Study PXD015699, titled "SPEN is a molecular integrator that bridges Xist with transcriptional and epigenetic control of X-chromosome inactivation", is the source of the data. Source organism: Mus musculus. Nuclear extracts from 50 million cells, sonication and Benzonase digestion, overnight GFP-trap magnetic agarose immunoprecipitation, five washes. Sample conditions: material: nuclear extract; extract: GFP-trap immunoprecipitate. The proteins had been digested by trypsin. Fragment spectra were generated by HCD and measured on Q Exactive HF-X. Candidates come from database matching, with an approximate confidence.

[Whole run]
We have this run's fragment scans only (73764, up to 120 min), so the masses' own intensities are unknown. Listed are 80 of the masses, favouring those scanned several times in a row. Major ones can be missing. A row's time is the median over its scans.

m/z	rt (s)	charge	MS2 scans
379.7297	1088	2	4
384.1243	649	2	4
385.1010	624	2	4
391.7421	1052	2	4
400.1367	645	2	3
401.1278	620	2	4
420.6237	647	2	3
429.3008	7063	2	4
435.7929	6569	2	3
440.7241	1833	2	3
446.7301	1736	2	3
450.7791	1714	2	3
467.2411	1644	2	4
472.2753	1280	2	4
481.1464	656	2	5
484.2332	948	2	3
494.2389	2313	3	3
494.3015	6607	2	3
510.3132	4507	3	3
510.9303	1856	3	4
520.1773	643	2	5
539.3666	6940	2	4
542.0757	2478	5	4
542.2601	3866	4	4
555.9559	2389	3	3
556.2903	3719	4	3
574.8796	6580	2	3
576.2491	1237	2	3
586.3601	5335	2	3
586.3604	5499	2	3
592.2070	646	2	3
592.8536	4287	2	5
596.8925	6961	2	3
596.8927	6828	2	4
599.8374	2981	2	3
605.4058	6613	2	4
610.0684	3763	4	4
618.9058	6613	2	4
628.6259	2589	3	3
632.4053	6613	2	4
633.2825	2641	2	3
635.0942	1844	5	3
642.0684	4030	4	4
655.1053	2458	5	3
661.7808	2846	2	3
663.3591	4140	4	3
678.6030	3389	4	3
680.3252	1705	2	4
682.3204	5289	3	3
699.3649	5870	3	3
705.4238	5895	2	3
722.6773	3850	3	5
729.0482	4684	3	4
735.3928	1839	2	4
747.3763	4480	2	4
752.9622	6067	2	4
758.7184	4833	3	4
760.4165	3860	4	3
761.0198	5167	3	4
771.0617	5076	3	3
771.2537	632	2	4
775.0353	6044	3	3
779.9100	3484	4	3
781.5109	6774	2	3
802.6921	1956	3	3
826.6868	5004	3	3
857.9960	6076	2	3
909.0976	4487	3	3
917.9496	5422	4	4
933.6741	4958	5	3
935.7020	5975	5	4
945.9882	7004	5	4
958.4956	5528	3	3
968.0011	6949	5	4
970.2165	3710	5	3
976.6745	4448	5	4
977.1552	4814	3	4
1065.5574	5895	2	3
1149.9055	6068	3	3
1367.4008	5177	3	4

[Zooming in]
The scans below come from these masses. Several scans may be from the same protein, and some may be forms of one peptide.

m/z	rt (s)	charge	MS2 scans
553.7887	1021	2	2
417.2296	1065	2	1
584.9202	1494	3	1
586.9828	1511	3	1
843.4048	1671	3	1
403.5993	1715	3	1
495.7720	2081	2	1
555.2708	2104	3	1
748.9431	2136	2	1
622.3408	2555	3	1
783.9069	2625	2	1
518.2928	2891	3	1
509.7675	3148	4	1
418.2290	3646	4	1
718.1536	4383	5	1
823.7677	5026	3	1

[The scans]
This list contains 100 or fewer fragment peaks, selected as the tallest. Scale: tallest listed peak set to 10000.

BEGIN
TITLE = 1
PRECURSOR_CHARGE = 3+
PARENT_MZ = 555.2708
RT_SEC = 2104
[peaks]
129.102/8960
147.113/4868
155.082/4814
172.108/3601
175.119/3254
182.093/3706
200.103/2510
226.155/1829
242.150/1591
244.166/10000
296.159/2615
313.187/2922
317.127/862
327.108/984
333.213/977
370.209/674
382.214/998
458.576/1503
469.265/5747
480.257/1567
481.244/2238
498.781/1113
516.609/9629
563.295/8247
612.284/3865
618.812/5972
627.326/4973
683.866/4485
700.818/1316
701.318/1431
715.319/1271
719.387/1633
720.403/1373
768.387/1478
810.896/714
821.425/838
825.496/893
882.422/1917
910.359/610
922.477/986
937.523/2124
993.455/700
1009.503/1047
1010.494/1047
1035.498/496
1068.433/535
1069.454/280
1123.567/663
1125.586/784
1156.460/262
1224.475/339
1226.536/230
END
Call: QALQGMPVRNTGS(ph)PK, probability 0.65 / QALQGMPVRNT(ph)GSPK, probability 0.20 / other, probability 0.15
Fragment assignments under the best match: y1-18 (129.10), y1 (147.11), a2 (172.11), b2-18 (182.09), b2 (200.10), y2-18 (226.16), int. LQ (242.15), y2 (244.17), b3-17 (296.16), b3 (313.19), int. QGM (317.13), y4-98 (370.21), y9-98^2 (469.27), b5-18 (480.26), b5-17 (481.24), y11-98^2 (563.30), y11^2 (612.28), b12-17^2 (618.81), b12^2 (627.33), y13-98^2 (683.87), y14-98^2 (719.39), y9-98 (937.52), y9 (1035.50), y11-98 (1125.59)

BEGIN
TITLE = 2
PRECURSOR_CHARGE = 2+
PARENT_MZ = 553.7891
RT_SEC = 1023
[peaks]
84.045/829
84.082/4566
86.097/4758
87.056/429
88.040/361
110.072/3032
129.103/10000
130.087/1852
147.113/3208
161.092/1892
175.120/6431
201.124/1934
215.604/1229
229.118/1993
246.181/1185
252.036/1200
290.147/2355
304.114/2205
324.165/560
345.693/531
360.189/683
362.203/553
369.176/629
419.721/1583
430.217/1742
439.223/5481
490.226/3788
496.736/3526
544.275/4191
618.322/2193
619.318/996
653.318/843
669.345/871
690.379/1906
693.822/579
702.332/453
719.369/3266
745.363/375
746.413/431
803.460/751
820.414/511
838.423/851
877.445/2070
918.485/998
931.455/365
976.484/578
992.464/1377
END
Call: STDIKEASQK, probability 0.99
Fragment assignments: immonium E-18 (84.05), immonium K-17 (84.08), immonium L/I (86.10), immonium D (88.04), y1-18 (129.10), y1-17 (130.09), y1 (147.11), a2 (161.09), b3 (304.11), y6^2 (345.69), y3 (362.20), y5-18 (544.28), y6 (690.38), b7 (745.36), y7 (803.46), y8 (918.49)

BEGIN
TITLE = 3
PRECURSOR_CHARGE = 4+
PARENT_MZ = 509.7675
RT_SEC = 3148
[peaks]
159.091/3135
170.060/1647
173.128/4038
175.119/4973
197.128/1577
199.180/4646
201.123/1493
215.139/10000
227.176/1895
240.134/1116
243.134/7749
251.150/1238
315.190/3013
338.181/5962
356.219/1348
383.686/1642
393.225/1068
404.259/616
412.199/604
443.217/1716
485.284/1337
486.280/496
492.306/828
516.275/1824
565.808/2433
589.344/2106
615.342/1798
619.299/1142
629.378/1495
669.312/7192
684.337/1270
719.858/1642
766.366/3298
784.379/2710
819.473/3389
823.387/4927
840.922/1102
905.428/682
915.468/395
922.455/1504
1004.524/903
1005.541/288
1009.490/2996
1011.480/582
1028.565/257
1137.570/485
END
Call: IELLEATEKSVGPPEMHR, probability 0.99
Fragment assignments: y1 (175.12), int. LL-28 (199.18), a2 (215.14), int. LL (227.18), b2 (243.13), b3 (356.22), y6^2 (383.69), y7^2 (412.20), y3 (443.22), y5 (669.31), y12^2 (684.34), y13^2 (719.86), y6 (766.37), y14^2 (784.38), y7 (823.39), y15^2 (840.92), y8-17 (905.43), y8 (922.46), y9 (1009.49)

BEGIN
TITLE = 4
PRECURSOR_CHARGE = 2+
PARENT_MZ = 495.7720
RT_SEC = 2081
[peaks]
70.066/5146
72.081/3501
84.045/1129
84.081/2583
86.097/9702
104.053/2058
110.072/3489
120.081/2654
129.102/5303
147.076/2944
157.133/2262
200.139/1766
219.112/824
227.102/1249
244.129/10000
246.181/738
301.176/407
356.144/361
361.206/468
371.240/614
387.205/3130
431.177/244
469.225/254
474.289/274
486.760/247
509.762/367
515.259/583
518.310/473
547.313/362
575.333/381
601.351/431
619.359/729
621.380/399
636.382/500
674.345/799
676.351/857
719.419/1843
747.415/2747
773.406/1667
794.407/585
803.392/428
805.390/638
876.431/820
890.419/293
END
Call: RITFTQPQ, probability 0.98
Fragment assignments: immonium P (70.07), immonium Q-17 (84.05), immonium L/I (86.10), immonium F (120.08), y1 (147.08), y2-17 (227.10), y2 (244.13), b5-18^2 (301.18), b3 (371.24), b4 (518.31), b5-18 (601.35), b5 (619.36), a6 (719.42), b6 (747.42)

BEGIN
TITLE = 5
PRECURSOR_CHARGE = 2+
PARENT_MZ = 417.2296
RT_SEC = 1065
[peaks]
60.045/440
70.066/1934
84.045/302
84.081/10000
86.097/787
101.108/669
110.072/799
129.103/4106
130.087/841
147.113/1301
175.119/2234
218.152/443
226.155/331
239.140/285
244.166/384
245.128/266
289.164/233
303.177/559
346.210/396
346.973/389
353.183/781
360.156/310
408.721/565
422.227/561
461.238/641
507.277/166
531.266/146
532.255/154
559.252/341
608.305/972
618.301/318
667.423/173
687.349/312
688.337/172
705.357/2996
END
Call: KPFDQAK, probability 0.99
Fragment assignments: immonium P (70.07), immonium Q-17 (84.05), immonium K-17 (84.08), a1 (101.11), y1-18 (129.10), y1-17 (130.09), y1 (147.11), y2 (218.15), b2 (226.16), y3 (346.21), y6^2 (353.18), int. PFD (360.16), parent-17^2 (408.72), y4 (461.24), int. PFDQA (559.25), y5 (608.31), b6 (687.35), y6-17 (688.34), y6 (705.36)

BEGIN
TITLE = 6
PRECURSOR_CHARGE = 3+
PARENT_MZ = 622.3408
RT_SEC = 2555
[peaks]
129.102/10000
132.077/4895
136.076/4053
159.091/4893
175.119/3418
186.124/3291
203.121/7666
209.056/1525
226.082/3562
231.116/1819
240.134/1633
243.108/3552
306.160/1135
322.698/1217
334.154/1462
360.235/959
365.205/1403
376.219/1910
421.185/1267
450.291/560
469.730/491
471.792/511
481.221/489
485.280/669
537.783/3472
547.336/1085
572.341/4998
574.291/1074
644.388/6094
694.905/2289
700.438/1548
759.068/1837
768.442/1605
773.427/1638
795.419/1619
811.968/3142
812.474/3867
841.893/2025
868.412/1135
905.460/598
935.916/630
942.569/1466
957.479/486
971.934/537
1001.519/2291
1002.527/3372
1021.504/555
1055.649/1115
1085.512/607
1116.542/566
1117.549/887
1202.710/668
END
Call: NQSFWFINKKPVTQK, probability 0.99
Fragment assignments: y1-18 (129.10), immonium W (159.09), b2-17 (226.08), b2 (243.11), y3 (376.22), int. SFW (421.19), y8^2 (471.79), int. FWF (481.22), y5 (572.34), b9-18^2 (574.29), y11^2 (694.91), y6 (700.44), y12^2 (768.44), y13^2 (811.97), y13^2 isotope (812.47), y8 (942.57), y9 (1055.65), y10 (1202.71)
Probable co-eluting peptide: MVEMQKDPMEPPRFK (3+), giving b2 (231.12), y4 (547.34), y5 (644.39), y6 (773.43), y8 (1001.52), y9 (1116.54)

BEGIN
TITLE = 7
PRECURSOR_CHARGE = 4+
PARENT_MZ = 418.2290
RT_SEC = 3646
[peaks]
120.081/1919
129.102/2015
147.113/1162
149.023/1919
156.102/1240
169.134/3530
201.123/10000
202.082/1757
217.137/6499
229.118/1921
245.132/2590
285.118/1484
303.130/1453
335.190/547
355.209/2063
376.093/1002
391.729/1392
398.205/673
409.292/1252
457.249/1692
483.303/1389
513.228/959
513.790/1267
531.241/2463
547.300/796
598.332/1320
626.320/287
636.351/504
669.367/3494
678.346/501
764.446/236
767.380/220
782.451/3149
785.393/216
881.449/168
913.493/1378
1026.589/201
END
Call: DISNTLIMLADKHAK, probability 0.99
Fragment assignments: y1-18 (129.10), y1 (147.11), a2 (201.12), int. SN (202.08), int. IM-28 (217.14), b2 (229.12), int. IM (245.13), int. SNT-18 (285.12), int. SNT (303.13), y6^2 (335.19), y3 (355.21), y7^2 (391.73), y8^2 (457.25), y4 (483.30), b5-18 (513.23), y9^2 (513.79), b5 (531.24), y5 (598.33), b6-18 (626.32), y6 (669.37), y7-18 (764.45), y7 (782.45), y8 (913.49)

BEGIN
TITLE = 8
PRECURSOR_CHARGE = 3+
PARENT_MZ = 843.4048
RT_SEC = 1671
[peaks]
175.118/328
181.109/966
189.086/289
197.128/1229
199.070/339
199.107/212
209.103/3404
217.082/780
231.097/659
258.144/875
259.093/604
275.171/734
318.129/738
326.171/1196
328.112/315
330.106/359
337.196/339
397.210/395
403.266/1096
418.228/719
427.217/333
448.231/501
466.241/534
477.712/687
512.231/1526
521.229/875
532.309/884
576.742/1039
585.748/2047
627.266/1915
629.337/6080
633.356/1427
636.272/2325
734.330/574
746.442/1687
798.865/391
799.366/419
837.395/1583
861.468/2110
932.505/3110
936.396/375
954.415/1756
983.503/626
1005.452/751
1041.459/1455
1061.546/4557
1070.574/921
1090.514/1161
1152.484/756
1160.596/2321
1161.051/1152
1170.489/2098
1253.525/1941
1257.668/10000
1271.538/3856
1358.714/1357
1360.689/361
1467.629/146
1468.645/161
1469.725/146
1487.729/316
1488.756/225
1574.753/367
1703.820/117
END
Call: HAKETEEESETPVEADLTEKQK, probability 0.99
Fragment assignments: a2 (181.11), int. ES-28 (189.09), int. PV (197.13), int. ES-18 (199.07), int. TP (199.11), b2 (209.10), int. ES (217.08), int. ET (231.10), y2-17 (258.14), int. EE (259.09), y2 (275.17), int. SET (318.13), int. PVE (326.17), b3 (337.20), int. PVEA (397.21), y3 (403.27), int. ETPV (427.22), b4-18 (448.23), b4 (466.24), b8^2 (477.71), int. PVEAD (512.23), b9^2 (521.23), y4 (532.31), b10-18^2 (576.74), b10^2 (585.75), b11-18^2 (627.27), y11^2 (629.34), y5 (633.36), b11^2 (636.27), b13^2 (734.33), y6 (746.44), parent-18^3 (837.40), y7 (861.47), y8 (932.51), b8 (954.42), y9 (1061.55), b10-18 (1152.48), b10 (1170.49), b11-18 (1253.53), y11 (1257.67), b11 (1271.54), y12 (1358.71), y15 (1703.82)

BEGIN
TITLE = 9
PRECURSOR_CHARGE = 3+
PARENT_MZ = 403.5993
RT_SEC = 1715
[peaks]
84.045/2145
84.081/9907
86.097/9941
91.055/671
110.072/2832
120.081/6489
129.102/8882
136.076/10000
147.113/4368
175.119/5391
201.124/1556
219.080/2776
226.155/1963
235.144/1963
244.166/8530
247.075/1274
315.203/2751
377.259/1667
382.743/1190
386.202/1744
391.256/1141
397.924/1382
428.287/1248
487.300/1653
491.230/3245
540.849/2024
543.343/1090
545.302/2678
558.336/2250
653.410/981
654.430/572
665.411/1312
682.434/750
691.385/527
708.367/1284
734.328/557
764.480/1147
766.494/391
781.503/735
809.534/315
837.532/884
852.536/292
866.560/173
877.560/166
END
Call: KLRVNAVIAPK, probability 0.99
Fragment assignments: immonium K-17 (84.08), immonium L/I (86.10), y1-18 (129.10), y1 (147.11), y2-18 (226.16), y2 (244.17), y3 (315.20), b7-17^2 (382.74), b7^2 (391.26), parent-17^3 (397.92), y4 (428.29), y10^2 (540.85), b6-17 (665.41), b6 (682.43), b7-17 (764.48), b7 (781.50), b8-17 (877.56)

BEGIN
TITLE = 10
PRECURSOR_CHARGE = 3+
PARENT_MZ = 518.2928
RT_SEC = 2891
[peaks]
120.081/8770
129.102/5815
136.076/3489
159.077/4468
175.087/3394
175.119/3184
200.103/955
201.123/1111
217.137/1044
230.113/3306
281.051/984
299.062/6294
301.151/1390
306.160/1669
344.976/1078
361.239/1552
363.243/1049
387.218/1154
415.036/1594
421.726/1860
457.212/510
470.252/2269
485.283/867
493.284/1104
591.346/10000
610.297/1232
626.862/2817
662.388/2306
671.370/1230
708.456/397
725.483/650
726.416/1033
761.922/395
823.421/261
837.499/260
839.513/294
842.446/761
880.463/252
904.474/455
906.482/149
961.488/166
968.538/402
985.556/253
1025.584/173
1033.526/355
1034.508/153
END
Call: TGAAAPVMEPILR(me)GR, probability 0.80 / other, probability 0.20
Fragment assignments: b2 (159.08), y1 (175.12), int. GAA (200.10), b3 (230.11), b4 (301.15), y6^2 (363.24), int. PVME (457.21), y8^2 (493.28), y10^2 (591.35), y11^2 (626.86), y12^2 (662.39), y6-17 (708.46), y6 (725.48), y14^2 (726.42), y7-17 (837.50), y8-17 (968.54), y8 (985.56)

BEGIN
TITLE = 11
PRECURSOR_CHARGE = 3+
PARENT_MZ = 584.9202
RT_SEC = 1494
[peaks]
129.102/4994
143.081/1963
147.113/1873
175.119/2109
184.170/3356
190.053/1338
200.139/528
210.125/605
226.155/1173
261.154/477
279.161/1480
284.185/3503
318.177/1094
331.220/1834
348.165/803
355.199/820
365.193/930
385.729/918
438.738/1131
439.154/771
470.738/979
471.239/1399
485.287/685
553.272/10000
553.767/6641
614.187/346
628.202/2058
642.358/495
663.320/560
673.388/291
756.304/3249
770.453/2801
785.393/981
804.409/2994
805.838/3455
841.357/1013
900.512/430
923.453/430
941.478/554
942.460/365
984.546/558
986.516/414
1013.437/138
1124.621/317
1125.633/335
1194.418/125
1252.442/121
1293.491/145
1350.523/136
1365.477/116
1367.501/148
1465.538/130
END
Call: AAVS(-h2o)CRPSTSECNM(ox)GNK, probability 0.10 / AAVSCRPS(-h2o)TSECNM(ox)GNK, probability 0.10 / AAVSCRPSTS(-h2o)ECNM(ox)GNK, probability 0.10 / AAVSCRPSTSE(-h2o)CNM(ox)GNK, probability 0.05 / other, probability 0.65
Fragment assignments under the best match: y1-18 (129.10), b2 (143.08), y1 (147.11), y2 (261.15), y3 (318.18), y14^2 (756.30), y15^2 (805.84), y16^2 (841.36)

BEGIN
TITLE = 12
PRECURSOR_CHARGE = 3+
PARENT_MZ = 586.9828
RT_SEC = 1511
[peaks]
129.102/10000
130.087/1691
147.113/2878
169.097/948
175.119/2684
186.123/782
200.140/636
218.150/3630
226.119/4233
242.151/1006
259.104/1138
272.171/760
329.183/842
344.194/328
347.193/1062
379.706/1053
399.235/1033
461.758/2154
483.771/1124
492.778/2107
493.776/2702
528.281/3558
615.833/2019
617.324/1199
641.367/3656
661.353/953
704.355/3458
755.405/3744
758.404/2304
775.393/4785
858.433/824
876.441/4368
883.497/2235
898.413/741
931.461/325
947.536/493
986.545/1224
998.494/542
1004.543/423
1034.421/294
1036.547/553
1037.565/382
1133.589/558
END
Call: RIEELNKTASGNVEAK, probability 0.99
Fragment assignments: y1-18 (129.10), y1-17 (130.09), y1 (147.11), y2-18 (200.14), y2 (218.15), int. SGN (259.10), y3-18 (329.18), int. NKT (344.19), y3 (347.19), b3 (399.24), b8-18^2 (483.77), b8^2 (492.78), b4 (528.28), y6 (617.32), b5 (641.37), y7 (704.36), b6 (755.41), y8 (775.39), y9-18 (858.43), y9 (876.44), b7 (883.50), y10 (1004.54), b9-18 (1037.57)

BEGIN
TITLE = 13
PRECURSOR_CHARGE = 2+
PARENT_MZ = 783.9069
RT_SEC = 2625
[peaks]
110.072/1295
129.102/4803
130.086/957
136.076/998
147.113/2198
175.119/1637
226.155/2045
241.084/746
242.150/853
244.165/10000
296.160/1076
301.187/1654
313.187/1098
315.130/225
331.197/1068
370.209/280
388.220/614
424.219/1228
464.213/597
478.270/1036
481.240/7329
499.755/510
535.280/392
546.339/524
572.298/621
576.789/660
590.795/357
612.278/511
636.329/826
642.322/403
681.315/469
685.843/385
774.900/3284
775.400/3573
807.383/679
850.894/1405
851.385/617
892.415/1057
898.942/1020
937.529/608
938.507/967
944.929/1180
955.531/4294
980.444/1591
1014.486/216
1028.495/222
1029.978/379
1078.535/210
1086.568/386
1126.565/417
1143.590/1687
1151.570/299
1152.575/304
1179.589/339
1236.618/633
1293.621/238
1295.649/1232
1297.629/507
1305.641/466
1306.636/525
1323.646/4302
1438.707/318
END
Call: (pyro)-QALQGMPVRNTGSPK, probability 0.99
Fragment assignments: y1-18 (129.10), y1-17 (130.09), y1 (147.11), y2-18 (226.16), int. LQ (242.15), y2 (244.17), b3 (296.16), y3-18 (313.19), y3 (331.20), y4-18 (370.21), y4 (388.22), b4 (424.22), b5-17 (464.21), y9^2 (478.27), b5 (481.24), y10-17^2 (535.28), y11^2 (572.30), b6 (612.28), y12^2 (636.33), parent-18^2 (774.90), parent-17^2 (775.40), y9-18 (937.53), y9-17 (938.51), y9 (955.53), y10 (1086.57), y11-17 (1126.57), y11 (1143.59), b11 (1179.59), b12 (1236.62), a13 (1295.65), b13-18 (1305.64), b13-18 isotope (1306.64), b13 (1323.65)

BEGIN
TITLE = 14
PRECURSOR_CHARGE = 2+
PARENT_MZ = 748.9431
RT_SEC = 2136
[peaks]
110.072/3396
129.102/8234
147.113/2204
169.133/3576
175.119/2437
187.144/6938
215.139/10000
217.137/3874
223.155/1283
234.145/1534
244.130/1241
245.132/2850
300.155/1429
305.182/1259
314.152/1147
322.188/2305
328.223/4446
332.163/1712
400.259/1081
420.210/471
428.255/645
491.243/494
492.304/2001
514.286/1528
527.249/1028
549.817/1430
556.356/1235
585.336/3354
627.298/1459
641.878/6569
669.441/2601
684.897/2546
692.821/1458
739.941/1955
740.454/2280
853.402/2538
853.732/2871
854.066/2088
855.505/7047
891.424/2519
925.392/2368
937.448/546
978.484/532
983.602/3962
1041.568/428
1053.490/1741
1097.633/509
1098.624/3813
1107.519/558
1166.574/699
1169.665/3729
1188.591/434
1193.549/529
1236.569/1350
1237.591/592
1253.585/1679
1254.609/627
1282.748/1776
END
Call: TLLADKGEIRVGPK, probability 0.99
Fragment assignments: y1-18 (129.10), y1 (147.11), a2 (187.14), b2 (215.14), int. DK (244.13), int. LAD (300.16), b3 (328.22), y4 (400.26), y8^2 (428.26), y9^2 (492.30), b5 (514.29), y10^2 (549.82), y5 (556.36), y11^2 (585.34), y12^2 (641.88), y6 (669.44), parent-18^2 (739.94), y8 (855.51), y9 (983.60), b10 (1097.63), y10 (1098.62), y11 (1169.67), y12 (1282.75)
Probable co-eluting peptide: LMSLKESSMADASK (2+), giving y2 (234.15), b2 (245.13), y3 (305.18), b3 (332.16), y4 (420.21), y5 (491.24), y9 (925.39), y10 (1053.49), y11 (1166.57), b11 (1193.55)

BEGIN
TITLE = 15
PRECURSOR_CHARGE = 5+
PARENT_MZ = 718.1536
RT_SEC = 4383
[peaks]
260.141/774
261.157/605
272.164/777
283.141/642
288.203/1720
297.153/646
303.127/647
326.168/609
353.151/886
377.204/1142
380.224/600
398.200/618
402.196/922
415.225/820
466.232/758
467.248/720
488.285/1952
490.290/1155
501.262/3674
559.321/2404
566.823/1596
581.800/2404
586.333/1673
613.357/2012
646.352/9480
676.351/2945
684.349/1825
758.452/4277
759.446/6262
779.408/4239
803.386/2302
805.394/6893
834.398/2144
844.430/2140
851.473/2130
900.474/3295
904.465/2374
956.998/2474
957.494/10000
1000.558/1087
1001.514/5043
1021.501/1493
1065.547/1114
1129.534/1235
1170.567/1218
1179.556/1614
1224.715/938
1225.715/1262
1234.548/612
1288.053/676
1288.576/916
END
Call: DISNTLIMLADKHAKETEEESETPVEADLTEK, probability 0.60 / other, probability 0.40
Fragment assignments: y3 (377.20), y4 (490.29), y9^2 (501.26), y6 (676.35), y7 (805.39), y8 (904.47), b11-17 (1170.57)

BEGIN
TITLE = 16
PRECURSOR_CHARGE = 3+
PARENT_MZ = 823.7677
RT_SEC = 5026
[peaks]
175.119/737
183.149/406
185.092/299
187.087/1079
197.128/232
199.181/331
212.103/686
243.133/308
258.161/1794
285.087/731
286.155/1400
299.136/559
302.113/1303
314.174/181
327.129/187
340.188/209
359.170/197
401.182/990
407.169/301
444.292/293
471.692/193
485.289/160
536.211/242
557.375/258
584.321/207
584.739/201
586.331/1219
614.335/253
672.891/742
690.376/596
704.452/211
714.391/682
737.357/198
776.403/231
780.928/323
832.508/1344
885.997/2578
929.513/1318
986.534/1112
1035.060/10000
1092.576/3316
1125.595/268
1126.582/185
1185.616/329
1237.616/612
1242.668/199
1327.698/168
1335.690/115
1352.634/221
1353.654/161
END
Call: VWDPNSPLTDRQIDQFLVVAR, probability 0.99
Fragment assignments: y1 (175.12), int. SP (185.09), int. PN (212.10), a2 (258.16), b2 (286.16), int. PNS (299.14), int. WD (302.11), int. DPN (327.13), b3 (401.18), y4 (444.29), y5 (557.38), y10-17^2 (586.33), y11^2 (672.89), y18^3 (690.38), y6 (704.45), y13^2 (780.93), y7 (832.51), y15^2 (886.00), y16^2 (929.51), y17^2 (986.53), y18^2 (1035.06), y19^2 (1092.58), y20^2 (1185.62)

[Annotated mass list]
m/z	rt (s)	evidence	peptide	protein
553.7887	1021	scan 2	STDIKEASQK	Smc5
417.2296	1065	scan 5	KPFDQAK	Dmrtc1c2
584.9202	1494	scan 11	AAVS(-h2o)CRPSTSECNM(ox)GNK (only a guess)	Dmrtc1c2, if the peptide is right
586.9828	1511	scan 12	RIEELNKTASGNVEAK	Mta3
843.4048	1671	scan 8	HAKETEEESETPVEADLTEKQK	Mta3
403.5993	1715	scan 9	KLRVNAVIAPK	Smc5
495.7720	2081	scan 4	RITFTQPQ	Smc5
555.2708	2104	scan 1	QALQGMPVRNTGS(ph)PK (site uncertain)	Mta3
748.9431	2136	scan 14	TLLADKGEIRVGPK	Mta3
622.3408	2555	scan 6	NQSFWFINKKPVTQK	Smc5
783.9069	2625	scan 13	(pyro)-QALQGMPVRNTGSPK	Mta3
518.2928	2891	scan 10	TGAAAPVMEPILR(me)GR (uncertain)	Dmrtc1c2, if the peptide is right
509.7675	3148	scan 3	IELLEATEKSVGPPEMHR	Smc5
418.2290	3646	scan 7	DISNTLIMLADKHAK	Mta3
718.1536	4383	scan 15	DISNTLIMLADKHAKETEEESETPVEADLTEK (uncertain)	Mta3, if the peptide is right
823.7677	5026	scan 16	VWDPNSPLTDRQIDQFLVVAR	Mta3

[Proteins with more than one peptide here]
- Scans 1, 7, 8, 12, 13, 14 and 16: 6 peptides of Metastasis-associated protein MTA3 (Mta3, Q924K8). These scans cover residues 26-41, 50-83, 142-155, 180-200 and 442-456 of its 591 residues. Scan 15 may belong here too.
- Scans 2, 3, 4, 6 and 9: 5 peptides of Structural maintenance of chromosomes protein 5 (Smc5, Q8CG46). These scans cover residues 145-159, 193-210, 328-337, 532-542 and 1094-1101 of its 1101 residues.